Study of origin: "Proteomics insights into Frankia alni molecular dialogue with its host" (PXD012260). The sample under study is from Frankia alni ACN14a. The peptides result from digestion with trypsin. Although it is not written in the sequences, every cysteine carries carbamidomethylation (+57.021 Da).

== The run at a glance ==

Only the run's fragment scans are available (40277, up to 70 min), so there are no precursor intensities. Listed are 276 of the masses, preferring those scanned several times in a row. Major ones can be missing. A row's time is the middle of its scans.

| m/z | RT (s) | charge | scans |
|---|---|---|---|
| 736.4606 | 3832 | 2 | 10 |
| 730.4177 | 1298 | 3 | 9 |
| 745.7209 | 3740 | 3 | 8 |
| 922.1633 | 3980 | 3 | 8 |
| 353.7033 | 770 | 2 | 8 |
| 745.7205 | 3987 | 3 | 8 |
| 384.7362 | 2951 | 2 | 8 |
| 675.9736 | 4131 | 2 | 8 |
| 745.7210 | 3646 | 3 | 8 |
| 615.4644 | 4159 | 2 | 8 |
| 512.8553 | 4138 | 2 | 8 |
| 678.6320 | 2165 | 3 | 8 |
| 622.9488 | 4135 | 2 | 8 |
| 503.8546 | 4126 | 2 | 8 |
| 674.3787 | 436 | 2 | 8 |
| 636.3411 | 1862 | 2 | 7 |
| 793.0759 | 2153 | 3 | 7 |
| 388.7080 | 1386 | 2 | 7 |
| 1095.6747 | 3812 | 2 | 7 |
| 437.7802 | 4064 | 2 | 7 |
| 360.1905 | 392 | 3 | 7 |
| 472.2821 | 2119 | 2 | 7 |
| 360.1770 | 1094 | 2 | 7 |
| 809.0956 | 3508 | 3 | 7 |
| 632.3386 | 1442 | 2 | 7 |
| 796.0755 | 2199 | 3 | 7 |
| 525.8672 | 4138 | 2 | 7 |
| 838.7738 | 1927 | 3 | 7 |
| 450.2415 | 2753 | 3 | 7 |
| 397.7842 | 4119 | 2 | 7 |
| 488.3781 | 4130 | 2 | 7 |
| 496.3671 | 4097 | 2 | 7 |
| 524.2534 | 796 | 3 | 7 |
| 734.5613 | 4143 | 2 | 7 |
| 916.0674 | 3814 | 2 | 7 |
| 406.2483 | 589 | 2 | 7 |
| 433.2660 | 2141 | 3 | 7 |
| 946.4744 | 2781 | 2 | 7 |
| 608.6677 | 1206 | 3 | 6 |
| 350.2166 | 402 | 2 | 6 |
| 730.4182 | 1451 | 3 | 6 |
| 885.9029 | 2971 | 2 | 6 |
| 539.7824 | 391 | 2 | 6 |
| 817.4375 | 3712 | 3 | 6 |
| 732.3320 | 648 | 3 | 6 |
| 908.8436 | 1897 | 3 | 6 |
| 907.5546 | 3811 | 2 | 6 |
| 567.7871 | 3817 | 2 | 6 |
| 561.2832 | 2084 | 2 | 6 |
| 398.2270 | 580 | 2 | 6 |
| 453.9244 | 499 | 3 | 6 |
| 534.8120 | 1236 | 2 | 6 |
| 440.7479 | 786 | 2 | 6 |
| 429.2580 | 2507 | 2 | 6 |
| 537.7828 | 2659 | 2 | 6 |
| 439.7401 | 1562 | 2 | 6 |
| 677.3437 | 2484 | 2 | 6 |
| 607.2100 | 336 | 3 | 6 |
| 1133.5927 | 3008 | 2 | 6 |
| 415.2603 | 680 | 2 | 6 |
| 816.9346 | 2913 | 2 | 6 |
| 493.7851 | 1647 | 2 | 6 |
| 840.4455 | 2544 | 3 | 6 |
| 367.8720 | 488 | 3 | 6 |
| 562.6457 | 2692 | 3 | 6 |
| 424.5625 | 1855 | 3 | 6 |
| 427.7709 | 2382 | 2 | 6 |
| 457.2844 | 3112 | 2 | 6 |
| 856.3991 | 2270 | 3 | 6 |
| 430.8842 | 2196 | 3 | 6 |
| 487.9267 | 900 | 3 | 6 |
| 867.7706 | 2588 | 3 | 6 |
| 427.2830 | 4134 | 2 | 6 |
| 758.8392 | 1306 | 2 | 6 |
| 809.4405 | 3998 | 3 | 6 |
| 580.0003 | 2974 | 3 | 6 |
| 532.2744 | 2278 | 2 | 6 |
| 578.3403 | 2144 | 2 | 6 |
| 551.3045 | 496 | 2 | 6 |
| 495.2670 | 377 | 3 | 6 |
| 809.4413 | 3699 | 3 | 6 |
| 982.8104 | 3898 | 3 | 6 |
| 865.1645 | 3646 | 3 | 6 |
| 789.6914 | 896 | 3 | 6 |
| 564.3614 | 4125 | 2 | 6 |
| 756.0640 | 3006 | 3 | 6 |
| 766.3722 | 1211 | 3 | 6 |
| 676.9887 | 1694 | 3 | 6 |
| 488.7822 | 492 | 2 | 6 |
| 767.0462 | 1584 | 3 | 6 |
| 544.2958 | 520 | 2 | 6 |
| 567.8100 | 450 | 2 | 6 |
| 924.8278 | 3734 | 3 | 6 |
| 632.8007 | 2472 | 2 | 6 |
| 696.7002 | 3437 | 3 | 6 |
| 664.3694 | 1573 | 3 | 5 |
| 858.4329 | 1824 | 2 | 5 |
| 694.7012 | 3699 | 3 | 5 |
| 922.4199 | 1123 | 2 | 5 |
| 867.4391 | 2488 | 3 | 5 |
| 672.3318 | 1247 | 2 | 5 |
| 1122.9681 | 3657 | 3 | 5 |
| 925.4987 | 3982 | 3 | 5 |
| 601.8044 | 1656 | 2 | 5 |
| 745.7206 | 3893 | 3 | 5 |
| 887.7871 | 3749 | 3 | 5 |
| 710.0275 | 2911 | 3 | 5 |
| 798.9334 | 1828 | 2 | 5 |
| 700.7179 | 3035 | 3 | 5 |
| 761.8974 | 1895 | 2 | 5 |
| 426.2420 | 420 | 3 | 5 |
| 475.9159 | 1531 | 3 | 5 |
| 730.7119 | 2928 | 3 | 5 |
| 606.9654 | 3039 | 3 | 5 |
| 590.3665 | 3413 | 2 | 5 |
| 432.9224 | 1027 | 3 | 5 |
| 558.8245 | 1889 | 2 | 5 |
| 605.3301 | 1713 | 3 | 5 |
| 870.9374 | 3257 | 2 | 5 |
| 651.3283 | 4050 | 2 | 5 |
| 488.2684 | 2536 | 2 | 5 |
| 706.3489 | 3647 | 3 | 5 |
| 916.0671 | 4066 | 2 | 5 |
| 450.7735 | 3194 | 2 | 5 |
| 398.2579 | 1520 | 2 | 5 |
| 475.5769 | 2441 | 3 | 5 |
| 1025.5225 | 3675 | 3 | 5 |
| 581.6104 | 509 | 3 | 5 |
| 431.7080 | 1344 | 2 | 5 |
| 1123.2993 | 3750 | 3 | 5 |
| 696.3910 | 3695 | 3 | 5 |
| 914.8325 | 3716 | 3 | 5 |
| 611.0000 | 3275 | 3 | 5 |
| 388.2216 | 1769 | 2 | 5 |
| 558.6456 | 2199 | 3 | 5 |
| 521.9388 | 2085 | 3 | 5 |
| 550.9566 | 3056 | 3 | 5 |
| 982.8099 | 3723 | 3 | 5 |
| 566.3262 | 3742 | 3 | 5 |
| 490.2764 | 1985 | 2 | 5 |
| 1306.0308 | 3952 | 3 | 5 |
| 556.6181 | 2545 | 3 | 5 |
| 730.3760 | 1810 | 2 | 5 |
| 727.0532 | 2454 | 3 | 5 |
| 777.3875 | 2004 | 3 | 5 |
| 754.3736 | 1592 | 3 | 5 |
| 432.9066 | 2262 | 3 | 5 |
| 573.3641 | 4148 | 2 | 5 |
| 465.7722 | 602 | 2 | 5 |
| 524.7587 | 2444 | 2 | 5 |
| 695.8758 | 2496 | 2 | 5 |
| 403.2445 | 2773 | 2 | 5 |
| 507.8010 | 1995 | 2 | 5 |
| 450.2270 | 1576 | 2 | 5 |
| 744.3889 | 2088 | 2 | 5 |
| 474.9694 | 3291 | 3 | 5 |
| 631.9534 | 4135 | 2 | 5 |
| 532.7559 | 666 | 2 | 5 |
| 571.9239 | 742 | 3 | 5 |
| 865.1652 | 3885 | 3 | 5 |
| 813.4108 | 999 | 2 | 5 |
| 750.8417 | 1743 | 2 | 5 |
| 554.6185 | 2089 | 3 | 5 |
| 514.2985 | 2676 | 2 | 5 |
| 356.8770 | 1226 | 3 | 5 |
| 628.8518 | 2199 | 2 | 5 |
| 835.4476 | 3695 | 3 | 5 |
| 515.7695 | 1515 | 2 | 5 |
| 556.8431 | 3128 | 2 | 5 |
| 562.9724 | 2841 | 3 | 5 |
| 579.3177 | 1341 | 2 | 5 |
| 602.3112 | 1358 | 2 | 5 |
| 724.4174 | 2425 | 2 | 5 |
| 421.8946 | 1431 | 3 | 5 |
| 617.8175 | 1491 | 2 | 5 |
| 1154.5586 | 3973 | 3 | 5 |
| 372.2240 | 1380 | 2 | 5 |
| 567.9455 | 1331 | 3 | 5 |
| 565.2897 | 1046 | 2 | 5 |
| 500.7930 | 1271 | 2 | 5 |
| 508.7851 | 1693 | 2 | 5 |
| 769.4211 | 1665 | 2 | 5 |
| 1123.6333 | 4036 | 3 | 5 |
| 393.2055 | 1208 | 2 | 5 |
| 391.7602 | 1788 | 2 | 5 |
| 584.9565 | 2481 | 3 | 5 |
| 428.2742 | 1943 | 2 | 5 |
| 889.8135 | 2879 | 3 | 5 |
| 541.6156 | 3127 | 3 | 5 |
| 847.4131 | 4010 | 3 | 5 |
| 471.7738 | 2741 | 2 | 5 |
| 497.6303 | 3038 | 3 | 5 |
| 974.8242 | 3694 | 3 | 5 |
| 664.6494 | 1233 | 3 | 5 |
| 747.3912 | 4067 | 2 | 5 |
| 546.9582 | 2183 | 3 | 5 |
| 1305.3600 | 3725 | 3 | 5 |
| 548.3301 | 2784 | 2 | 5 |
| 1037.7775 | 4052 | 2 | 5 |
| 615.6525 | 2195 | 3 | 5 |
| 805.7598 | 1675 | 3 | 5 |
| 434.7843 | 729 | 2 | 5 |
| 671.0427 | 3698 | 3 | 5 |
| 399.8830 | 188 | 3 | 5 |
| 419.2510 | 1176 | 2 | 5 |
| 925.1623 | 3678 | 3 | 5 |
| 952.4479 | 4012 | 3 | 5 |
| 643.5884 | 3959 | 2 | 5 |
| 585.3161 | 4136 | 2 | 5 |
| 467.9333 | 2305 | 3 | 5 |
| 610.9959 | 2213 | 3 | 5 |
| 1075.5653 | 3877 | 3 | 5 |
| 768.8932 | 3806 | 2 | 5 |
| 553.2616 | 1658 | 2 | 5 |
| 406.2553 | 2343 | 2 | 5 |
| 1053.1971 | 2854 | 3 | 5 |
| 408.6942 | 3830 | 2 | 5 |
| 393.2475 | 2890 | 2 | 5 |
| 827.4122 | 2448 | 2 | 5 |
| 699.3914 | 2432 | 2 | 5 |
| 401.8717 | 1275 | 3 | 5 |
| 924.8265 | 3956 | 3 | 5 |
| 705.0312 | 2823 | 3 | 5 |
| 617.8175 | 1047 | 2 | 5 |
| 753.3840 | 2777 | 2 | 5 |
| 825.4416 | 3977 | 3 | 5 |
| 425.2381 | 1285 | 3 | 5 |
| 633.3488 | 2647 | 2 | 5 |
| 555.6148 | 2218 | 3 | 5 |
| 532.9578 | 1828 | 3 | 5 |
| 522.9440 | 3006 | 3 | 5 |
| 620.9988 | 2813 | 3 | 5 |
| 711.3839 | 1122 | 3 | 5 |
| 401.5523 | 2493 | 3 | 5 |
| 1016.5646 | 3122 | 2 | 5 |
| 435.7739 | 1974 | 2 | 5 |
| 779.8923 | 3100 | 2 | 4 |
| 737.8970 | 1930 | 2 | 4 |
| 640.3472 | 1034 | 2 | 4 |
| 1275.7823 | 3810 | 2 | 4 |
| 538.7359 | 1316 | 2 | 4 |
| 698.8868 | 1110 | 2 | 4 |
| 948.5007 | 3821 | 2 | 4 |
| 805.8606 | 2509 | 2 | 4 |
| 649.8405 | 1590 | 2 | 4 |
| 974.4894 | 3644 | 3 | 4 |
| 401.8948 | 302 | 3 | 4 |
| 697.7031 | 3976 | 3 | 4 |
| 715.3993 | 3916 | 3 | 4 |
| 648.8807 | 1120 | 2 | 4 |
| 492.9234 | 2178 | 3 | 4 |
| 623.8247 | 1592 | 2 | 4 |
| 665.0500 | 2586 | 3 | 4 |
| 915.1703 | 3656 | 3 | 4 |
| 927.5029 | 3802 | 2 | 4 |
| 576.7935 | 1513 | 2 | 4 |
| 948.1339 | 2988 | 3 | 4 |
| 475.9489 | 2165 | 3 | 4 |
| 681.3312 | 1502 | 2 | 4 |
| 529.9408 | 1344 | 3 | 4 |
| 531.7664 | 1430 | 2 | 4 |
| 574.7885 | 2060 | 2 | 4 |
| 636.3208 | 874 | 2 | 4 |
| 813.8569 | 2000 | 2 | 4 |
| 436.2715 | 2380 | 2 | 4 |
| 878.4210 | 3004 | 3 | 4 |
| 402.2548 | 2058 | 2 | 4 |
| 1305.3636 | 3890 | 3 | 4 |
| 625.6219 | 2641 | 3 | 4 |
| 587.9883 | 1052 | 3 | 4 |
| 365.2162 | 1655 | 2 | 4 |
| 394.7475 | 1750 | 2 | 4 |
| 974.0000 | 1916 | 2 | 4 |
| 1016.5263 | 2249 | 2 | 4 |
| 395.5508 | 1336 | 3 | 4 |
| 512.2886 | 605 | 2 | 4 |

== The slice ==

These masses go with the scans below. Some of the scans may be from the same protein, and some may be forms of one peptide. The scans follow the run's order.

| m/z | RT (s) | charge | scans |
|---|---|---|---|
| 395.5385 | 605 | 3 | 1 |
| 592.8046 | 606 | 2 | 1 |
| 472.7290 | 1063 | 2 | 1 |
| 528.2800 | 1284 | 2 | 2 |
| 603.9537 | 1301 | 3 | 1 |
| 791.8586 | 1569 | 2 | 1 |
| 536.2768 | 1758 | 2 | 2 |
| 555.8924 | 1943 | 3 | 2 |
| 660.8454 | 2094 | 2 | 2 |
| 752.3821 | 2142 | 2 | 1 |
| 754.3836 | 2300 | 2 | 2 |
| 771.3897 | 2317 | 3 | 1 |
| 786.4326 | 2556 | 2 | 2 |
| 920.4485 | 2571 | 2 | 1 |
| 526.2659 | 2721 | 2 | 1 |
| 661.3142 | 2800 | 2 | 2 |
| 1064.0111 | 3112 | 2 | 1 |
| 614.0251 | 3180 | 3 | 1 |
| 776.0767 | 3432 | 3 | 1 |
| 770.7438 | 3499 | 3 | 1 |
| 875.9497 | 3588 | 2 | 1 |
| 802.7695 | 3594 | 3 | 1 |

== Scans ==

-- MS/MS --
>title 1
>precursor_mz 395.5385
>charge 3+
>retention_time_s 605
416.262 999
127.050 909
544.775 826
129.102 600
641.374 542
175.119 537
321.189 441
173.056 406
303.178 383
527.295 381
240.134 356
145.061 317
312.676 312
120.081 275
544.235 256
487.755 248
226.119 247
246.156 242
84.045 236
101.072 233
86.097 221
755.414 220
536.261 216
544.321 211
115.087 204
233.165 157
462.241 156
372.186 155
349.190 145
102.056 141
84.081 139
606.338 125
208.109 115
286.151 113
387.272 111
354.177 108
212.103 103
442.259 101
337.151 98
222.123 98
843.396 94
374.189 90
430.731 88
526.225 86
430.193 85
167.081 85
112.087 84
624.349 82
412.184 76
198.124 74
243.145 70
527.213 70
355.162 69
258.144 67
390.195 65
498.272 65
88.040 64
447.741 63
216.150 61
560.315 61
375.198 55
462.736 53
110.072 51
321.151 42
Top candidate: GDEKNPQLQR 0.99
Protein: Threonine--tRNA ligase (thrS, Q0RTX6)
Fragment ions: 84.045 = E-H2O immonium, 84.081 = K-NH3 immonium, 86.097 = L/I immonium, 88.040 = D immonium, 101.072 = Q immonium, 102.056 = E immonium, 112.087 = R-NH3 immonium, 145.061 = a2, 173.056 = b2, 175.119 = y1, 198.124 = internal PQ-CO, 212.103 = internal NP, 226.119 = internal PQ, 240.134 = internal EK-H2O, 243.145 = internal KN, 258.144 = internal EK, 286.151 = y2-NH3, 303.178 = y2, 312.676 = y5-NH3(2+), 321.151 = b6(2+), 321.189 = y5(2+), 354.177 = internal EKN-H2O, 372.186 = internal EKN, 412.184 = b4-H2O, 416.262 = y3, 430.193 = b4, 442.259 = y7(2+), 498.272 = y8-NH3(2+), 526.225 = b5-H2O, 527.213 = b5-NH3, 527.295 = y4-NH3, 544.235 = b5, 544.321 = y4, 624.349 = y5-NH3, 641.374 = y5, 755.414 = y6

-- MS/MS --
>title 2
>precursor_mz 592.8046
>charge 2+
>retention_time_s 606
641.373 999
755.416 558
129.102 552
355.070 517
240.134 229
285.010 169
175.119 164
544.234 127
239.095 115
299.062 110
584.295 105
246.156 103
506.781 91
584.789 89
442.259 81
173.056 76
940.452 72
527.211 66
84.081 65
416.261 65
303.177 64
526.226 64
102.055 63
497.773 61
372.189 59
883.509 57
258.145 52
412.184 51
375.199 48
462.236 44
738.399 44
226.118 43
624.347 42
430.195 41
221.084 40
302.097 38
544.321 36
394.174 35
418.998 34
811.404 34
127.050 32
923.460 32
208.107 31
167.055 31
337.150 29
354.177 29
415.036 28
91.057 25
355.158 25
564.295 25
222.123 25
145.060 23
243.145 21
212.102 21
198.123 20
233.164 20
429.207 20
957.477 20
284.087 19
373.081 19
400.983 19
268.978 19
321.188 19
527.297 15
Same neutral mass as scan 1, at another charge and at about the same time. Recurring here: scan 1's y1, y2, y3, y4, y5, y5(2+), y6 and y7(2+).
Top candidate: GDEKNPQLQR 0.99
Protein: Threonine--tRNA ligase (thrS, Q0RTX6)
Fragment ions: 84.081 = K-NH3 immonium, 102.055 = E immonium, 145.060 = a2, 173.056 = b2, 175.119 = y1, 198.123 = internal PQ-CO, 212.102 = internal NP, 226.118 = internal PQ, 240.134 = internal EK-H2O, 243.145 = internal KN, 258.145 = internal EK, 284.087 = b3-H2O, 302.097 = b3, 303.177 = y2, 321.188 = y5(2+), 354.177 = internal EKN-H2O, 372.189 = internal EKN, 412.184 = b4-H2O, 416.261 = y3, 430.195 = b4, 442.259 = y7(2+), 497.773 = y8-H2O(2+), 506.781 = y8(2+), 526.226 = b5-H2O, 527.211 = b5-NH3, 527.297 = y4-NH3, 544.234 = b5, 544.321 = y4, 564.295 = y9(2+), 584.295 = prec-NH3(2+), 624.347 = y5-NH3, 641.373 = y5, 755.416 = y6, 883.509 = y7

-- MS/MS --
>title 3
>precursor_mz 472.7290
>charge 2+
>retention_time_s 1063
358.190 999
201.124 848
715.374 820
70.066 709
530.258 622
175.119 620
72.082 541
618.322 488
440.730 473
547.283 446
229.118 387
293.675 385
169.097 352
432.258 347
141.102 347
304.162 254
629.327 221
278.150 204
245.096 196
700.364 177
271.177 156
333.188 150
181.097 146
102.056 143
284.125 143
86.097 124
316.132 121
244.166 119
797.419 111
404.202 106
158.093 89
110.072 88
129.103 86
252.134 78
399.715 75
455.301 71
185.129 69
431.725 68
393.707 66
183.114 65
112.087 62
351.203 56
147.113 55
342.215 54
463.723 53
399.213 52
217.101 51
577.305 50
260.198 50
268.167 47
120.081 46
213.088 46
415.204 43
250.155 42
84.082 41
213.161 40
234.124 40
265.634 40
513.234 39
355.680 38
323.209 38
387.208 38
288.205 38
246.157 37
Top candidate: M[Oxidation]PAVPEER 0.99
Protein: Threonine--tRNA ligase (thrS, Q0RTX6)
Fragment ions: 70.066 = P immonium, 72.082 = V immonium, 102.056 = E immonium, 112.087 = R-NH3 immonium, 158.093 = y1-NH3, 175.119 = y1, 181.097 = b2-CH4SO, 217.101 = a2, 245.096 = b2, 252.134 = b3-CH4SO, 265.634 = y4(2+), 268.167 = internal PAV, 304.162 = y2, 316.132 = b3, 351.203 = b4-CH4SO, 387.208 = a4, 399.213 = y7(2+), 415.204 = b4, 440.730 = prec-CH4SO(2+), 463.723 = prec-H2O(2+), 513.234 = y4-NH3, 530.258 = y4, 629.327 = y5, 700.364 = y6, 797.419 = y7
Probable co-eluting peptide: VEPADVSAR (2+), giving 229.118 = b2, 246.157 = y2, 333.188 = y3, 432.258 = y4, 547.283 = y5, 618.322 = y6, 715.374 = y7

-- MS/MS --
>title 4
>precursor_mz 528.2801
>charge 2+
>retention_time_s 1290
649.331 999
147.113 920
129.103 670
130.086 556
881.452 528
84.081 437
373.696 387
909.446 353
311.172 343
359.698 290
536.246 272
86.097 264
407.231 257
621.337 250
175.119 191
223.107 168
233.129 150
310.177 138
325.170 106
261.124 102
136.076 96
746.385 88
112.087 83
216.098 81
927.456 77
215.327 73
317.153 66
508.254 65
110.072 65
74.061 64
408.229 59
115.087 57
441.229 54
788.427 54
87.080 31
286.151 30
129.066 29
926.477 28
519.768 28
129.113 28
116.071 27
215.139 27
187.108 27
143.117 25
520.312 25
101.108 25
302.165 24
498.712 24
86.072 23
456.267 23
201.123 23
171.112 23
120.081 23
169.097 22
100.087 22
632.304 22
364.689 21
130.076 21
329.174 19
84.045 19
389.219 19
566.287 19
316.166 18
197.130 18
Top candidate: SYRELPYK 0.99
Protein: Threonine--tRNA ligase (thrS, Q0RTX6)
Fragment ions: 84.045 = E-H2O immonium, 84.081 = K-NH3 immonium, 86.097 = L/I immonium, 101.108 = K immonium, 112.087 = R-NH3 immonium, 129.103 = y1-H2O, 129.113 = R immonium, 130.086 = y1-NH3, 136.076 = Y immonium, 147.113 = y1, 223.107 = a2, 233.129 = internal PY-CO, 261.124 = internal PY, 286.151 = internal RE, 310.177 = y2, 316.166 = b5-H2O(2+), 325.170 = b5(2+), 364.689 = b6-H2O(2+), 373.696 = b6(2+), 389.219 = y3-H2O, 407.231 = y3, 508.254 = a4, 519.768 = prec-NH3(2+), 520.312 = y4, 536.246 = b4, 621.337 = a5, 632.304 = b5-NH3, 649.331 = b5, 746.385 = b6, 788.427 = y6-NH3, 881.452 = a7, 909.446 = b7

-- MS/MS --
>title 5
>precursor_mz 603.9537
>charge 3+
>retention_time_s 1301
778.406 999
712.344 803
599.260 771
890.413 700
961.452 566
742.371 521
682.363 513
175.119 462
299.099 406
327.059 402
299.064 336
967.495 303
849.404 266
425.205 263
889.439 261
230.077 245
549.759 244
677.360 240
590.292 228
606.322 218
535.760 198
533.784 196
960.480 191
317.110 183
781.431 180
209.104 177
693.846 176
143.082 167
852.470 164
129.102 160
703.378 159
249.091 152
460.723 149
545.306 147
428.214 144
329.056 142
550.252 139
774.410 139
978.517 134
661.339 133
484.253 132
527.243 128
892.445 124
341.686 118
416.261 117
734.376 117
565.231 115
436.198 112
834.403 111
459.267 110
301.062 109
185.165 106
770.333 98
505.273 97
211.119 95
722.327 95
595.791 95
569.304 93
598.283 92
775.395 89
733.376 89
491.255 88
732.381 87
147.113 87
Top candidate: ARGFTQNDAHIYCTR 0.99
Protein: Threonine--tRNA ligase (thrS, Q0RTX6)
Fragment ions: 175.119 = y1, 211.119 = b2-NH3, 425.205 = y6(2+), 436.198 = y3, 460.723 = y7(2+), 549.759 = b10(2+), 598.283 = prec-NH3(3+), 599.260 = y4, 661.339 = b6, 712.344 = y5, 775.395 = b7, 849.404 = y6, 890.413 = b8, 961.452 = b9
Probable co-eluting peptide: AAVDAVHEAAVR (2+), giving 143.082 = b2, 416.261 = y4, 428.214 = b5, 545.306 = y5, 682.363 = y6, 781.431 = y7, 852.470 = y8, 967.495 = y9

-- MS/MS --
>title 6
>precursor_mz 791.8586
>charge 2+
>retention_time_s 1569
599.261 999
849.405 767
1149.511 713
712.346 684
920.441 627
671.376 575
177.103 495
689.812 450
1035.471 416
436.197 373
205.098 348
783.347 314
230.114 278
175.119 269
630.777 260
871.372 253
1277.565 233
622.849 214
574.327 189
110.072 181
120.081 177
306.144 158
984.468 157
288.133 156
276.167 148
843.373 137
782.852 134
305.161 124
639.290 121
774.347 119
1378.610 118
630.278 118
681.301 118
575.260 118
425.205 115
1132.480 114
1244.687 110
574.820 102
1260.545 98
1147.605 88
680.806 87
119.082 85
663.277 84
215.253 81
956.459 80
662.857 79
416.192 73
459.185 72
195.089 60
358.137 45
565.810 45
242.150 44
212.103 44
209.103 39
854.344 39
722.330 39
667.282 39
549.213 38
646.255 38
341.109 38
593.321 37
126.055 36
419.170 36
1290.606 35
Compared with scan 5, this peptide measures about 227.14 Da lighter. Recurring here: scan 5's y1, y3, y4, y5, y6 and y6(2+). Shifted by that mass: scan 5's b8 to 663.277 (b6 here).
Top candidate: GFTQNDAHIYCTR 0.99
Protein: Threonine--tRNA ligase (thrS, Q0RTX6)
Fragment ions: 110.072 = H immonium, 120.081 = F immonium, 175.119 = y1, 177.103 = a2, 205.098 = b2, 209.103 = internal AH, 212.103 = internal TQ-H2O, 230.114 = internal TQ, 276.167 = y2, 288.133 = b3-H2O, 306.144 = b3, 358.137 = internal QND, 416.192 = b4-H2O, 419.170 = y3-NH3, 425.205 = y6(2+), 436.197 = y3, 459.185 = internal TQND, 575.260 = y9(2+), 599.261 = y4, 630.278 = y10-H2O(2+), 630.777 = y10-NH3(2+), 639.290 = y10(2+), 646.255 = b6-NH3, 663.277 = b6, 680.806 = y11-H2O(2+), 681.301 = y11-NH3(2+), 689.812 = y11(2+), 712.346 = y5, 782.852 = prec-H2O(2+), 783.347 = prec-NH3(2+), 843.373 = a8, 849.405 = y6, 854.344 = b8-NH3, 871.372 = b8, 920.441 = y7, 1035.471 = y8, 1132.480 = y9-NH3, 1149.511 = y9, 1260.545 = y10-NH3, 1277.565 = y10, 1378.610 = y11

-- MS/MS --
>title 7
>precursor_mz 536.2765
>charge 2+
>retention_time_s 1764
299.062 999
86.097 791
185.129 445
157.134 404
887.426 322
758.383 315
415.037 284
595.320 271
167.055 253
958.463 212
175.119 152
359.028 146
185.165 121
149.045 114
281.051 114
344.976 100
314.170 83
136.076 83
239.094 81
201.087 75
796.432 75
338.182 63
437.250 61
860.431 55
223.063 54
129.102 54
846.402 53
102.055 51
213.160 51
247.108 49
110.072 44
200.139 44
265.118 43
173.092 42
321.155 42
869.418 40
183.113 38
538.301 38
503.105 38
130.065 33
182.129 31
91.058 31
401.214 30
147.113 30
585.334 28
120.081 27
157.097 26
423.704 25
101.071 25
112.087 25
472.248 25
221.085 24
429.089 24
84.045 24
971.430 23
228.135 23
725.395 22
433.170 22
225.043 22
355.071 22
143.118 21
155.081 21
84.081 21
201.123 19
Top candidate: IAEYGTVYR 0.99
Protein: Threonine--tRNA ligase (thrS, Q0RTX6)
Fragment ions: 84.045 = E-H2O immonium, 86.097 = L/I immonium, 102.055 = E immonium, 112.087 = R-NH3 immonium, 136.076 = Y immonium, 157.134 = a2, 173.092 = internal AE-CO, 175.119 = y1, 183.113 = internal TV-H2O, 185.129 = b2, 201.087 = internal AE, 201.123 = internal TV, 314.170 = b3, 321.155 = y2-NH3, 338.182 = y2, 437.250 = y3, 538.301 = y4, 595.320 = y5, 758.383 = y6, 869.418 = y7-H2O, 887.426 = y7, 958.463 = y8

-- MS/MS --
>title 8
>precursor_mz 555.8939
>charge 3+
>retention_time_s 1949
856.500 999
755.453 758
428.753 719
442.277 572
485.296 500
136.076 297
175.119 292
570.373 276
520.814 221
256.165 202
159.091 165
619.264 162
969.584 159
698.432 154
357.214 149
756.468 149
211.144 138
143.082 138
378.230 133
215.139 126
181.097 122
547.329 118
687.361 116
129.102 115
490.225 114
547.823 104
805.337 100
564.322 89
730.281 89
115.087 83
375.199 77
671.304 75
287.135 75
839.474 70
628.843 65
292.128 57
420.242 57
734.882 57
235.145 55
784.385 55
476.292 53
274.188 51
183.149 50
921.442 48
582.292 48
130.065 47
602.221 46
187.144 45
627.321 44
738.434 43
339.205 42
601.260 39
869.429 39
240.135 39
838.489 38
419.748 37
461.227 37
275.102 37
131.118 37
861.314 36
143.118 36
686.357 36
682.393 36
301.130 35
Top candidate: YHDDAQMWEDAER 0.99
Protein: Threonine--tRNA ligase (thrS, Q0RTX6)
Fragment ions: 136.076 = Y immonium, 159.091 = W immonium, 175.119 = y1, 287.135 = y2-NH3, 301.130 = b2, 375.199 = y3, 490.225 = y4, 601.260 = y5-H2O, 602.221 = b5, 619.264 = y5, 730.281 = b6, 805.337 = y6, 861.314 = b7

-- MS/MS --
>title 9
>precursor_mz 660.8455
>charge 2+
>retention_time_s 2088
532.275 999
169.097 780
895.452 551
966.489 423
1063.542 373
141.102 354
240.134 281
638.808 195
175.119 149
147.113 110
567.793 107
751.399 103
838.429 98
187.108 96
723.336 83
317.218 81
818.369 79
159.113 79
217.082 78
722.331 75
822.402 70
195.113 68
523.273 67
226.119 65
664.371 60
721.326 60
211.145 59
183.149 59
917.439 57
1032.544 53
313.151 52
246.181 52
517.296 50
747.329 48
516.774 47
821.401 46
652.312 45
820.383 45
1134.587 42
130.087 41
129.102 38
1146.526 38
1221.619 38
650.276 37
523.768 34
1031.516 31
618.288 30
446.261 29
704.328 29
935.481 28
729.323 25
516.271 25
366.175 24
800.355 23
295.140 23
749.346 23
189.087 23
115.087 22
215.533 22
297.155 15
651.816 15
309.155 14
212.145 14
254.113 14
Top candidate: VSAPAGSSFAEAVK 0.99
Protein: Threonine--tRNA ligase (thrS, Q0RTX6)
Fragment ions: 129.102 = y1-H2O, 130.087 = y1-NH3, 147.113 = y1, 159.113 = a2, 169.097 = b2-H2O, 187.108 = b2, 226.119 = internal PAG, 240.134 = b3-H2O, 246.181 = y2, 297.155 = internal APAG, 313.151 = internal PAGS, 317.218 = y3, 446.261 = y4, 517.296 = y5, 523.273 = y11-H2O(2+), 532.275 = y11(2+), 567.793 = y12(2+), 664.371 = y6, 751.399 = y7, 821.401 = y8-NH3, 838.429 = y8, 895.452 = y9, 966.489 = y10, 1063.542 = y11, 1134.587 = y12, 1221.619 = y13

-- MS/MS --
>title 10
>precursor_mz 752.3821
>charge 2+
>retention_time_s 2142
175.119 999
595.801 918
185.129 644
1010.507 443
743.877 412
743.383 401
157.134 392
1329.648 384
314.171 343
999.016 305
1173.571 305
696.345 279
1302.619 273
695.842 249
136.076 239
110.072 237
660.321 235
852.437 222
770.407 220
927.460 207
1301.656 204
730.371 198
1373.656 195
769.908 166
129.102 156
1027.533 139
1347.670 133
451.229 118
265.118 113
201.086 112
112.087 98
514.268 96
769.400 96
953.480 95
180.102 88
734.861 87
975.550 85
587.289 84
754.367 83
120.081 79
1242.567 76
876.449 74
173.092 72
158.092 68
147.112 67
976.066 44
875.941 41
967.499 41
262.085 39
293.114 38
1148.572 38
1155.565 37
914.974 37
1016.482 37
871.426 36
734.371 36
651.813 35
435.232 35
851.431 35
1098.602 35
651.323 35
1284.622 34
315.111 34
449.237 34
Against scan 7, the neutral mass is about 432.21 Da heavier. Shared peaks include that scan's b2, b3 and y1. Shifted by that mass: scan 7's y5 to 1027.533 (y8 here).
Top candidate: IAEYGTVYRFER 0.99
Protein: Threonine--tRNA ligase (thrS, Q0RTX6)
Fragment ions: 112.087 = R-NH3 immonium, 120.081 = F immonium, 136.076 = Y immonium, 157.134 = a2, 158.092 = y1-NH3, 173.092 = internal AE-CO, 175.119 = y1, 185.129 = b2, 201.086 = internal AE, 265.118 = internal EY-CO, 293.114 = internal EY, 314.171 = b3, 435.232 = y6(2+), 451.229 = y3, 514.268 = y8(2+), 587.289 = y9-NH3(2+), 595.801 = y9(2+), 651.323 = y10-H2O(2+), 651.813 = y10-NH3(2+), 660.321 = y10(2+), 695.842 = y11(2+), 696.345 = y11(2+) 13C, 734.371 = b7, 743.383 = prec-H2O(2+), 743.877 = prec-NH3(2+), 852.437 = y6-NH3, 953.480 = y7-NH3, 1010.507 = y8-NH3, 1027.533 = y8, 1173.571 = y9-NH3, 1301.656 = a11, 1302.619 = y10-NH3, 1329.648 = b11, 1373.656 = y11-NH3

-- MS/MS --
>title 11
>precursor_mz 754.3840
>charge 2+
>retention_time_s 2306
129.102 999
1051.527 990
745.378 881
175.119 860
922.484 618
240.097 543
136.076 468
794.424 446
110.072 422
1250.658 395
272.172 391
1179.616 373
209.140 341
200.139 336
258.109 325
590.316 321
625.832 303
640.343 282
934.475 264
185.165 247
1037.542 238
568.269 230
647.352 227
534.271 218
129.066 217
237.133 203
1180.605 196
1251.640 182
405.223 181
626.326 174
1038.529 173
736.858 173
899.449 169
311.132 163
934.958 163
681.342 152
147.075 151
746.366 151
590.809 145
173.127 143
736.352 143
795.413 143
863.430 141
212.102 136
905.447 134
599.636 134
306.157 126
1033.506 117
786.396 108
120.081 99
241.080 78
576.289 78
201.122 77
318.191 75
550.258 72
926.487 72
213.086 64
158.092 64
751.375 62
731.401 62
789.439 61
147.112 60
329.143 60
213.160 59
Top candidate: EQAKEQFLEVMR 0.99
Protein: Threonine--tRNA ligase (thrS, Q0RTX6)
Fragment ions: 120.081 = F immonium, 158.092 = y1-NH3, 175.119 = y1, 200.139 = internal AK, 240.097 = b2-H2O, 241.080 = b2-NH3, 258.109 = b2, 306.157 = y2, 311.132 = b3-H2O, 329.143 = b3, 405.223 = y3, 534.271 = y4, 568.269 = b5-H2O, 590.316 = y9(2+), 625.832 = y10(2+), 647.352 = y5, 681.342 = y11-NH3(2+), 745.378 = prec-H2O(2+), 794.424 = y6, 905.447 = y7-NH3, 922.484 = y7, 1033.506 = y8-H2O, 1051.527 = y8, 1179.616 = y9, 1250.658 = y10

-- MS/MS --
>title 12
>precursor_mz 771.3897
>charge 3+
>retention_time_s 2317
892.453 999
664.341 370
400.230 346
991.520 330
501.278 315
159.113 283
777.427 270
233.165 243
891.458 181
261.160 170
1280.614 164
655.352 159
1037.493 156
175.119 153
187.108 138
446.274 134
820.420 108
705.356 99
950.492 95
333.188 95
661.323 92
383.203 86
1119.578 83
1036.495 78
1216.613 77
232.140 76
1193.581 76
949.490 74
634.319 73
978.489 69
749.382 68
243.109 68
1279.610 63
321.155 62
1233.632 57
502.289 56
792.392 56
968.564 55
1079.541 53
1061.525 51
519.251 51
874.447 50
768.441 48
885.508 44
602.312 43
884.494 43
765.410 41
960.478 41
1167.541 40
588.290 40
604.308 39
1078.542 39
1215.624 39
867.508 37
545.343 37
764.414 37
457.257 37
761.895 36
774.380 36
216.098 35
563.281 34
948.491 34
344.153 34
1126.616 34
Top candidate: SVTGKEFAASTNQVDLYTPQR 0.99
Protein: Threonine--tRNA ligase (thrS, Q0RTX6)
Fragment ions: 159.113 = a2, 175.119 = y1, 187.108 = b2, 216.098 = internal TN, 243.109 = internal NQ, 383.203 = y3-NH3, 400.230 = y3, 501.278 = y4, 588.290 = b12-H2O(2+), 602.312 = b6, 661.323 = b13(2+), 664.341 = y5, 749.382 = b7, 777.427 = y6, 820.420 = b8, 891.458 = b9, 892.453 = y7, 950.492 = a10, 960.478 = b10-H2O, 978.489 = b10, 991.520 = y8, 1061.525 = b11-H2O, 1079.541 = b11, 1119.578 = y9, 1193.581 = b12, 1233.632 = y10
Probable co-eluting peptide: FLSDQGQM[Oxidation]AVLTGR (2+), giving 232.140 = y2, 261.160 = b2, 333.188 = y3, 446.274 = y4, 545.343 = y5, 948.491 = y9

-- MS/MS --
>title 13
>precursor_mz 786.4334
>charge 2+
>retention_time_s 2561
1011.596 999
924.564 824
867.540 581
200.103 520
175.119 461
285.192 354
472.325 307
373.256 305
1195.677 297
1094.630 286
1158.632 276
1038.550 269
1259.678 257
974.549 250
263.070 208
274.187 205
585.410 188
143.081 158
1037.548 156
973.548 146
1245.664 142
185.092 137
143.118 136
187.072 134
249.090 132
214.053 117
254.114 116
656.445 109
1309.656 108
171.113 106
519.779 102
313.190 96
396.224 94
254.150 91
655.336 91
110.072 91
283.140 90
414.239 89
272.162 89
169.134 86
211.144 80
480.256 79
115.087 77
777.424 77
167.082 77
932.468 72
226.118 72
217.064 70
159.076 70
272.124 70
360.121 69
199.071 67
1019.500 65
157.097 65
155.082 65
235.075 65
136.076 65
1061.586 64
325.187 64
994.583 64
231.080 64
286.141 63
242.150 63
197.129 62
Top candidate: AAGLTM[Oxidation]SGPNAIVVVR 0.99
Protein: Threonine--tRNA ligase (thrS, Q0RTX6)
Fragment ions: 115.087 = a2, 143.081 = b2, 143.118 = internal GL-CO, 155.082 = internal GP, 171.113 = internal GL, 175.119 = y1, 200.103 = b3, 217.064 = internal M[Oxidation]S-H2O, 231.080 = internal TM[Oxidation]-H2O, 235.075 = internal M[Oxidation]S, 242.150 = internal AGL, 249.090 = internal TM[Oxidation], 254.150 = internal GLT-H2O, 272.162 = internal GLT, 274.187 = y2, 283.140 = internal PNA, 285.192 = a4, 313.190 = b4, 373.256 = y3, 396.224 = b5-H2O, 414.239 = b5, 472.325 = y4, 585.410 = y5, 656.445 = y6, 777.424 = prec-H2O(2+), 867.540 = y8, 924.564 = y9, 1011.596 = y10, 1094.630 = y11-CH4SO, 1158.632 = y11, 1195.677 = y12-CH4SO, 1259.678 = y12

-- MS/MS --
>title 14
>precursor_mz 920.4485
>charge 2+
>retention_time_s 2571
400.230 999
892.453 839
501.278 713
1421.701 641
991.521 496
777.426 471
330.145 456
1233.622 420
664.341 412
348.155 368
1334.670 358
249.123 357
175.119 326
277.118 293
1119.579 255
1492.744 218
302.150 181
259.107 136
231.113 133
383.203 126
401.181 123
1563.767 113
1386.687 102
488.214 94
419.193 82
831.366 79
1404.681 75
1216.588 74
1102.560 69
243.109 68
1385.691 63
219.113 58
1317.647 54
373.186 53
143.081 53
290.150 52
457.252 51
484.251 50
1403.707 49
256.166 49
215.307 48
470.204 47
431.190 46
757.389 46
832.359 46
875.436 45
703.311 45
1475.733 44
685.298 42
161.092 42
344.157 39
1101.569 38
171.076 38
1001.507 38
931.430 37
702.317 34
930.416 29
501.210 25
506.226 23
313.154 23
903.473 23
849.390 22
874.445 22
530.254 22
Against scan 12, the neutral mass is about 472.26 Da lighter. The peaks in common include scan 12's y3, y4, y5, y6, y7, y8, y9 and y10. Moved by the same mass: that scan's b7 to 277.118 (b2 here), b8 to 348.155 (b3 here), b9 to 419.193 (b4 here), b10 to 506.226 (b5 here).
Top candidate: EFAASTNQVDLYTPQR 0.99
Protein: Threonine--tRNA ligase (thrS, Q0RTX6)
Fragment ions: 143.081 = internal AA, 175.119 = y1, 219.113 = internal FA, 243.109 = internal NQ, 249.123 = a2, 259.107 = b2-H2O, 277.118 = b2, 290.150 = internal FAA, 330.145 = b3-H2O, 344.157 = internal TNQ, 348.155 = b3, 383.203 = y3-NH3, 400.230 = y3, 401.181 = b4-H2O, 419.193 = b4, 431.190 = internal STNQ, 484.251 = y4-NH3, 488.214 = b5-H2O, 501.278 = y4, 506.226 = b5, 664.341 = y5, 703.311 = b7-H2O, 777.426 = y6, 831.366 = b8-H2O, 874.445 = y7-H2O, 892.453 = y7, 991.521 = y8, 1101.569 = y9-H2O, 1102.560 = y9-NH3, 1119.579 = y9, 1216.588 = y10-NH3, 1233.622 = y10, 1317.647 = y11-NH3, 1334.670 = y11, 1404.681 = y12-NH3, 1421.701 = y12, 1492.744 = y13, 1563.767 = y14

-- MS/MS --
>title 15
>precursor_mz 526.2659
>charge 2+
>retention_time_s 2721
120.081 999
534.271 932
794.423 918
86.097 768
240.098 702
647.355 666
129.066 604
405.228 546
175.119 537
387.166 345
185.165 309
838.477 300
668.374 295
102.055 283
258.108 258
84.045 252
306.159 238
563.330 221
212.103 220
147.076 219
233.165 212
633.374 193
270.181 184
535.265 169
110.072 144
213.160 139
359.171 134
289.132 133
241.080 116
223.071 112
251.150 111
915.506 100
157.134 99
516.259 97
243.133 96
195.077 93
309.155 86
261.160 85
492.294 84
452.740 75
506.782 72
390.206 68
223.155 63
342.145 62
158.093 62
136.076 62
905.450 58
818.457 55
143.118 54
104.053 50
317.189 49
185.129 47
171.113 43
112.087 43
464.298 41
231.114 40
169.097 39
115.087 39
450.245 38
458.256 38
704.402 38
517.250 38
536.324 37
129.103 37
Against scan 11, this peptide measures about 456.24 Da lighter. Shared peaks include scan 11's b2, y1, y2, y3, y4, y5 and y6.
Top candidate: EQFLEVMR 0.99
Protein: Threonine--tRNA ligase (thrS, Q0RTX6)
Fragment ions: 84.045 = E-H2O immonium, 86.097 = L/I immonium, 102.055 = a1, 104.053 = M immonium, 112.087 = R-NH3 immonium, 120.081 = F immonium, 158.093 = y1-NH3, 175.119 = y1, 231.114 = internal VM, 233.165 = internal FL-CO, 240.098 = b2-H2O, 241.080 = b2-NH3, 243.133 = internal LE, 258.108 = b2, 261.160 = internal FL, 289.132 = y2-NH3, 306.159 = y2, 387.166 = b3-H2O, 405.228 = y3, 452.740 = y7-H2O(2+), 516.259 = y4-H2O, 534.271 = y4, 647.355 = y5, 794.423 = y6, 905.450 = y7-NH3
Probable co-eluting peptide: HLAGIAPPNAPFTIR (3+), giving 251.150 = b2, 492.294 = b5, 563.330 = b6, 633.374 = y5, 818.457 = y7, 915.506 = y8

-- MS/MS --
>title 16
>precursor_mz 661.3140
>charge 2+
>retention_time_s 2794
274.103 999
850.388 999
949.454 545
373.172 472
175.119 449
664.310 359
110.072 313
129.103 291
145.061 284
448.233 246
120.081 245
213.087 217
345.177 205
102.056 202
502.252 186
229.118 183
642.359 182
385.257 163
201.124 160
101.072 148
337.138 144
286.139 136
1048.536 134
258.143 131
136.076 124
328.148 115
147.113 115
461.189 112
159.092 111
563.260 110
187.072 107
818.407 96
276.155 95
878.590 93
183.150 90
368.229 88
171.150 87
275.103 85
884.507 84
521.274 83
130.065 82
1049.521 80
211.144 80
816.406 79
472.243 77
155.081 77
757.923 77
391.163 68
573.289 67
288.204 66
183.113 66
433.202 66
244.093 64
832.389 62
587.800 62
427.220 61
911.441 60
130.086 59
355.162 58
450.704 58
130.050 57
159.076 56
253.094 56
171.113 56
Top candidate: SGEVVWTDLCR 0.99
Protein: Threonine--tRNA ligase (thrS, Q0RTX6)
Fragment ions: 102.056 = E immonium, 145.061 = b2, 159.076 = internal GE-CO, 159.092 = W immonium, 175.119 = y1, 187.072 = internal GE, 201.124 = internal EV-CO, 229.118 = internal EV, 274.103 = b3, 286.139 = internal GEV, 345.177 = a4, 355.162 = b4-H2O, 373.172 = b4, 448.233 = y3, 472.243 = b5, 563.260 = y4, 664.310 = y5, 850.388 = y6, 949.454 = y7

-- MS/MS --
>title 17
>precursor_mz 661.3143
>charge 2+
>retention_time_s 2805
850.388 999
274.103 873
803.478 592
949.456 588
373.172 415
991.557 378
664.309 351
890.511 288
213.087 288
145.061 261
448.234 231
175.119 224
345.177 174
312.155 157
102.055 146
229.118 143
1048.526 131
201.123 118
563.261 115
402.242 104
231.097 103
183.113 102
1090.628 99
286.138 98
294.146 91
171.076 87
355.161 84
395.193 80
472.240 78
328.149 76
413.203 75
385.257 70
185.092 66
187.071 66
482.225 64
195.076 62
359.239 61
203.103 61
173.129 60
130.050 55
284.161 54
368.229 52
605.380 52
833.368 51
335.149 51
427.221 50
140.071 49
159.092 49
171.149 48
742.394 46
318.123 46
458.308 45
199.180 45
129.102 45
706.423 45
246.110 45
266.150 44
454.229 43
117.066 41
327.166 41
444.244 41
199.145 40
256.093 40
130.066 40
Same precursor as scan 16 and at about the same time. Recurring here: scan 16's b4, b5, y1, y3, y4, y5, y6 and y7.
Top candidate: SGEVVWTDLCR 0.99
Protein: Threonine--tRNA ligase (thrS, Q0RTX6)
Fragment ions: 102.055 = E immonium, 117.066 = a2, 145.061 = b2, 159.092 = W immonium, 171.149 = internal VV-CO, 175.119 = y1, 187.071 = internal GE, 199.145 = internal VV, 201.123 = internal EV-CO, 229.118 = internal EV, 246.110 = a3, 256.093 = b3-H2O, 274.103 = b3, 286.138 = internal GEV, 318.123 = y2-NH3, 335.149 = y2, 345.177 = a4, 355.161 = b4-H2O, 373.172 = b4, 444.244 = a5, 448.234 = y3, 454.229 = b5-H2O, 472.240 = b5, 563.261 = y4, 664.309 = y5, 833.368 = y6-NH3, 850.388 = y6, 949.456 = y7, 1048.526 = y8

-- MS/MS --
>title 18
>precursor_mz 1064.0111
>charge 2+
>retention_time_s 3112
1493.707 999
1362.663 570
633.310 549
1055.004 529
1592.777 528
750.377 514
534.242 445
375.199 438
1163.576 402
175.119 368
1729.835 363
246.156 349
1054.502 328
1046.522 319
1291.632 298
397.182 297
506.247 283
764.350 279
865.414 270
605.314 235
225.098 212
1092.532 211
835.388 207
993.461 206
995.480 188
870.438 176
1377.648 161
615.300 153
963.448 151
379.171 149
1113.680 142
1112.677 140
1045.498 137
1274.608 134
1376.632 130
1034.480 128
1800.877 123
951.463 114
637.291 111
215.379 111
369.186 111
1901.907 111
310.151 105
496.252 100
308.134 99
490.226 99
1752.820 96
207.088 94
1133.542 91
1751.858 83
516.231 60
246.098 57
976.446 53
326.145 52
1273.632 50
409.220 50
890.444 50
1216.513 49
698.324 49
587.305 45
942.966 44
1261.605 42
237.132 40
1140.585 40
Top candidate: HSTAHVMAQAVQDLFDEAR via the M+1 peak 0.99
Protein: Threonine--tRNA ligase (thrS, Q0RTX6)
Fragment ions: 175.119 = y1, 207.088 = b2-H2O, 225.098 = b2, 237.132 = internal HV, 246.156 = y2, 308.134 = b3-H2O, 310.151 = internal TAH, 326.145 = b3, 369.186 = a4, 375.199 = y3, 379.171 = b4-H2O, 397.182 = b4, 409.220 = internal TAHV, 490.226 = y4, 506.247 = a5, 516.231 = b5-H2O, 534.242 = b5, 605.314 = a6, 615.300 = b6-H2O, 633.310 = b6, 637.291 = y5, 750.377 = y6, 764.350 = b7, 835.388 = b8, 865.414 = y7, 951.463 = y17(2+), 963.448 = b9, 976.446 = b18(2+), 993.461 = y8, 1034.480 = b10, 1054.502 = prec-H2O(2+), 1055.004 = prec-NH3(2+), 1092.532 = y9, 1133.542 = b11, 1163.576 = y10, 1261.605 = b12, 1273.632 = y11-H2O, 1274.608 = y11-NH3, 1291.632 = y11, 1362.663 = y12, 1376.632 = b13, 1493.707 = y13, 1592.777 = y14, 1729.835 = y15, 1800.877 = y16, 1901.907 = y17

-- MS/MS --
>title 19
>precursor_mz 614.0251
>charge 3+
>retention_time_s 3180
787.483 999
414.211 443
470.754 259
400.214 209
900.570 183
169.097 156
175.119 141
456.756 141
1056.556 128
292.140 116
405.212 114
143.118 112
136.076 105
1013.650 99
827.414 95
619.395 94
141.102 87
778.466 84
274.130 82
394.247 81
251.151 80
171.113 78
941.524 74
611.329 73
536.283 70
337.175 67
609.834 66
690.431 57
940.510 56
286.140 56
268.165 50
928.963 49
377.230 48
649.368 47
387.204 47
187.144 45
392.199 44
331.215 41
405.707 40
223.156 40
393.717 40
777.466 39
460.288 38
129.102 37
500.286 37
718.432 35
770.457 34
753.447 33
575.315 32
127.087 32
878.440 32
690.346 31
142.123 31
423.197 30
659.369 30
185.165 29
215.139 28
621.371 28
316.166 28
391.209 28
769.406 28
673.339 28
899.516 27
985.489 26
Top candidate: GPHLPSTHLIPAFALLR 0.99
Protein: Threonine--tRNA ligase (thrS, Q0RTX6)
Fragment ions: 127.087 = a2, 141.102 = internal PA-CO, 169.097 = internal PA, 175.119 = y1, 223.156 = internal HL-CO, 251.151 = internal HL, 274.130 = b3-H2O, 286.140 = internal PST, 292.140 = b3, 316.166 = internal PAF, 387.204 = internal PAFA, 394.247 = y7(2+), 405.212 = b8-H2O(2+), 414.211 = b8(2+), 423.197 = internal PSTH, 470.754 = b9(2+), 500.286 = internal PAFAL, 536.283 = internal PSTHL, 619.395 = y5, 649.368 = internal PSTHLI, 690.346 = b7, 690.431 = y6, 718.432 = y13(2+), 770.457 = y7-NH3, 787.483 = y7, 827.414 = b8, 900.570 = y8, 940.510 = b9, 1013.650 = y9

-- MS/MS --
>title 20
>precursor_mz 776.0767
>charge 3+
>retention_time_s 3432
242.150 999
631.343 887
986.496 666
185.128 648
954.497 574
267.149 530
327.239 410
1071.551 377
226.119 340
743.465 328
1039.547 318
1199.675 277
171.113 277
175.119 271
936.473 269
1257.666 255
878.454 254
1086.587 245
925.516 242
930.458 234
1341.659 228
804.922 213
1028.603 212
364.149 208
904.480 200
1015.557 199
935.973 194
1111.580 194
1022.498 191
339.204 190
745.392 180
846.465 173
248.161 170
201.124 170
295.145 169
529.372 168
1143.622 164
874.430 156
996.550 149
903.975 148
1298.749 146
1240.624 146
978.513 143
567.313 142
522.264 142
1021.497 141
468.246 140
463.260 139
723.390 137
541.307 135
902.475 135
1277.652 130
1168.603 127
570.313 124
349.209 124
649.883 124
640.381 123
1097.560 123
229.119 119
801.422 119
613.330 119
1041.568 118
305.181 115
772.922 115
Top candidate: ALGITDFYM[Oxidation]VLALRDPANTTK 0.99
Protein: Threonine--tRNA ligase (thrS, Q0RTX6)
Fragment ions: 171.113 = internal LG, 185.128 = b2, 242.150 = b3, 248.161 = y2, 349.209 = y3, 364.149 = internal TDF, 463.260 = y4, 613.330 = y6-H2O, 631.343 = y6, 649.883 = y12(2+), 723.390 = y13(2+), 772.922 = y14-CH4SO(2+), 804.922 = y14(2+), 846.465 = y15-CH4SO(2+), 878.454 = y15(2+), 902.475 = y8, 903.975 = y16-CH4SO(2+), 904.480 = y16-CH4SO(2+) 13C, 935.973 = y16(2+), 936.473 = y16(2+) 13C, 954.497 = y17-CH4SO(2+), 986.496 = y17(2+), 1015.557 = y9, 1039.547 = y19-CH4SO(2+), 1071.551 = y19(2+), 1086.587 = y10, 1199.675 = y11, 1240.624 = b11, 1298.749 = y12
Probable co-eluting peptide: FFNDGDIVDGIIVK (2+), giving 295.145 = b2, 529.372 = y5, 743.465 = y7, 1028.603 = y10, 1143.622 = y11, 1257.666 = y12

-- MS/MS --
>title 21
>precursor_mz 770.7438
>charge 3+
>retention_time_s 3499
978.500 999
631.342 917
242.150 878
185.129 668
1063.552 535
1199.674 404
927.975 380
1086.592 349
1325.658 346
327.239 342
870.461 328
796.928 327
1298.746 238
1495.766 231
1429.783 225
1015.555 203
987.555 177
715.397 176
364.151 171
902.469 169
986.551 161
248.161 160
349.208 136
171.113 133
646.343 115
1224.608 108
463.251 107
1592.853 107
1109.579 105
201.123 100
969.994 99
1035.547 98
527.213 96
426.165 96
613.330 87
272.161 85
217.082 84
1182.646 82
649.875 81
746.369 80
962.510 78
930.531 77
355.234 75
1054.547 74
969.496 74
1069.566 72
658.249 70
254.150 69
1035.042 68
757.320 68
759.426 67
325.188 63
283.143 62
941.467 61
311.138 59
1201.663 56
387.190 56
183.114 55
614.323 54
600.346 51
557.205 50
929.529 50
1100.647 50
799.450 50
Compared with scan 20, this peptide measures about 16.00 Da lighter. Shared peaks include scan 20's y4, y6, y8, y9, y10, y11, y12 and y12(2+). Moved by the same mass, divided by the ion's charge: that scan's y13(2+) to 715.397, y14(2+) to 796.928, y15(2+) to 870.461, y16(2+) to 927.975, y17(2+) to 978.500.
Top candidate: ALGITDFYMVLALRDPANTTK 0.99
Protein: Threonine--tRNA ligase (thrS, Q0RTX6)
Fragment ions: 171.113 = internal LG, 185.129 = b2, 217.082 = internal TD, 242.150 = b3, 248.161 = y2, 254.150 = internal GIT-H2O, 272.161 = internal GIT, 283.143 = internal PAN, 311.138 = internal FY, 327.239 = a4, 349.208 = y3, 355.234 = b4, 364.151 = internal TDF, 387.190 = internal GITD, 426.165 = internal DFY, 463.251 = y4, 527.213 = internal TDFY, 557.205 = internal DFYM, 600.346 = y11(2+), 613.330 = y6-H2O, 631.342 = y6, 649.875 = y12(2+), 715.397 = y13(2+), 746.369 = y7, 796.928 = y14(2+), 870.461 = y15(2+), 902.469 = y8, 927.975 = y16(2+), 969.496 = y17-H2O(2+), 969.994 = y17-NH3(2+), 978.500 = y17(2+), 1015.555 = y9, 1035.042 = y18(2+), 1035.547 = y18(2+) 13C, 1054.547 = y19-H2O(2+), 1063.552 = y19(2+), 1069.566 = y10-NH3, 1086.592 = y10, 1182.646 = y11-NH3, 1199.674 = y11, 1298.746 = y12, 1429.783 = y13, 1592.853 = y14

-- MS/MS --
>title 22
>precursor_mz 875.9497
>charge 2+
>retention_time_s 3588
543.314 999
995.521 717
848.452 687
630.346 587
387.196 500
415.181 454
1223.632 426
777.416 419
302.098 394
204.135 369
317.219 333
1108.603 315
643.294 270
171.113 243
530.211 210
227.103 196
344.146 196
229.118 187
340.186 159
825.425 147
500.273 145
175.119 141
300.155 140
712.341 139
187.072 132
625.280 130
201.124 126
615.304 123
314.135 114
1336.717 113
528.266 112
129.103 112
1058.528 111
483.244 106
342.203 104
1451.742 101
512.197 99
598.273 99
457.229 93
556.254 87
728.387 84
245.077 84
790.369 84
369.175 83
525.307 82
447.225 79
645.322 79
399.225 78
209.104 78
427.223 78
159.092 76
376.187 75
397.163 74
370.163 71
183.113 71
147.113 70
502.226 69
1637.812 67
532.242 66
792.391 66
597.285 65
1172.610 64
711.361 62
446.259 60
Top candidate: IGEDLDLFAFSPEIGK 0.99
Protein: Threonine--tRNA ligase (thrS, Q0RTX6)
Fragment ions: 129.103 = y1-H2O, 147.113 = y1, 171.113 = b2, 187.072 = internal GE, 201.124 = internal DL-CO, 204.135 = y2, 227.103 = internal PE, 229.118 = internal DL, 245.077 = internal ED, 300.155 = b3, 302.098 = internal GED, 314.135 = internal SPE, 317.219 = y3, 340.186 = internal PEI, 342.203 = internal LDL, 344.146 = internal DLD, 376.187 = internal DLF, 415.181 = b4, 427.223 = internal SPEI, 446.259 = y4, 447.225 = internal DLFA, 457.229 = internal DLDL, 500.273 = a5, 525.307 = y5-H2O, 528.266 = b5, 543.314 = y5, 615.304 = a6, 625.280 = b6-H2O, 630.346 = y6, 643.294 = b6, 777.416 = y7, 848.452 = y8, 995.521 = y9, 1108.603 = y10, 1223.632 = y11, 1336.717 = y12, 1451.742 = y13, 1637.812 = y15
Probable co-eluting peptide: AHAEFGVLPWSNAAISGWILDPDR (3+), giving 175.119 = y1, 209.104 = b2, 387.196 = y3, 502.226 = y4, 556.254 = b5, 712.341 = b7, 825.425 = b8, 1058.528 = y9

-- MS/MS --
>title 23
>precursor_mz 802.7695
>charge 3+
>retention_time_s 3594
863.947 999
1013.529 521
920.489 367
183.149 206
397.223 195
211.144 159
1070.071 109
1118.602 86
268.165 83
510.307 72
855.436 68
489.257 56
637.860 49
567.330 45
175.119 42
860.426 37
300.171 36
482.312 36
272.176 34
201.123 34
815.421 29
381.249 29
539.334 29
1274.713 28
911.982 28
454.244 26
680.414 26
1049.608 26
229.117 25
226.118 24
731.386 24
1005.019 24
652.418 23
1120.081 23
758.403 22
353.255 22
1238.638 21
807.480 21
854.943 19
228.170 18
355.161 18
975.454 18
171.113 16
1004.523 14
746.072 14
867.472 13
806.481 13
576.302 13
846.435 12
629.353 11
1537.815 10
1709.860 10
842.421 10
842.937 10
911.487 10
Top candidate: GLPLWLPNGTIIRDELEGWAR 0.99
Protein: Threonine--tRNA ligase (thrS, Q0RTX6)
Fragment ions: 171.113 = b2, 175.119 = y1, 183.149 = internal LP-CO, 211.144 = internal LP, 268.165 = b3, 272.176 = internal LW-CO, 300.171 = internal LW, 353.255 = a4, 381.249 = b4, 397.223 = internal PLW, 489.257 = y4, 510.307 = internal LPLW, 539.334 = a5, 567.330 = b5, 652.418 = a6, 680.414 = b6, 731.386 = y6, 746.072 = y19(3+), 758.403 = y13(2+), 815.421 = y14(2+), 842.421 = y7-H2O, 854.943 = y15-H2O(2+), 855.436 = y15-NH3(2+), 860.426 = y7, 863.947 = y15(2+), 911.487 = y16-H2O(2+), 911.982 = y16-NH3(2+), 920.489 = y16(2+), 975.454 = y8, 1004.523 = y17-H2O(2+), 1005.019 = y17-NH3(2+), 1013.529 = y17(2+), 1070.071 = y18(2+), 1118.602 = y19(2+), 1709.860 = y15-NH3

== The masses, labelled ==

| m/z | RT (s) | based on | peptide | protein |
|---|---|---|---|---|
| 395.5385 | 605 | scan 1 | GDEKNPQLQR | thrS |
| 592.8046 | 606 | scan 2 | GDEKNPQLQR | thrS |
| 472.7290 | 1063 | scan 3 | M[Oxidation]PAVPEER | thrS |
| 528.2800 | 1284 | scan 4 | SYRELPYK | thrS |
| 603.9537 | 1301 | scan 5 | ARGFTQNDAHIYCTR | thrS |
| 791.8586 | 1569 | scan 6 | GFTQNDAHIYCTR | thrS |
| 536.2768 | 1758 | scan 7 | IAEYGTVYR | thrS |
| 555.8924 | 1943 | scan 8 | YHDDAQMWEDAER | thrS |
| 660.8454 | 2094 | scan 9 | VSAPAGSSFAEAVK | thrS |
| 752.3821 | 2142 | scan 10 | IAEYGTVYRFER | thrS |
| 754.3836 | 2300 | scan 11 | EQAKEQFLEVMR | thrS |
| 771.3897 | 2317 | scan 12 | SVTGKEFAASTNQVDLYTPQR | thrS |
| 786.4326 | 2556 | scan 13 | AAGLTM[Oxidation]SGPNAIVVVR | thrS |
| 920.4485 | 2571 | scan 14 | EFAASTNQVDLYTPQR | thrS |
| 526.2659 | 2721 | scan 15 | EQFLEVMR | thrS |
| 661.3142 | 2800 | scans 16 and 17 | SGEVVWTDLCR | thrS |
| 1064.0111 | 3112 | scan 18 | HSTAHVMAQAVQDLFDEAR via the M+1 peak | thrS |
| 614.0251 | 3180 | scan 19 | GPHLPSTHLIPAFALLR | thrS |
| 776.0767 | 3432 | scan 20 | ALGITDFYM[Oxidation]VLALRDPANTTK | thrS |
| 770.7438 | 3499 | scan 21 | ALGITDFYMVLALRDPANTTK | thrS |
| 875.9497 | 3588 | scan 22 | IGEDLDLFAFSPEIGK | thrS |
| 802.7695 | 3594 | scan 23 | GLPLWLPNGTIIRDELEGWAR | thrS |

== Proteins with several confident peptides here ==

- Scans 1, 2, 3, 4, 5, 6, 7, 8, 9, 10, 11, 12, 13, 14, 15, 16, 17, 18, 19, 20, 21, 22 and 23: 20 peptides of Threonine--tRNA ligase (thrS, Q0RTX6). These scans cover residues 5-42, 77-95, 192-219, 227-236, 266-302, 368-387, 397-423, 431-464 and 497-517 of its 682 residues.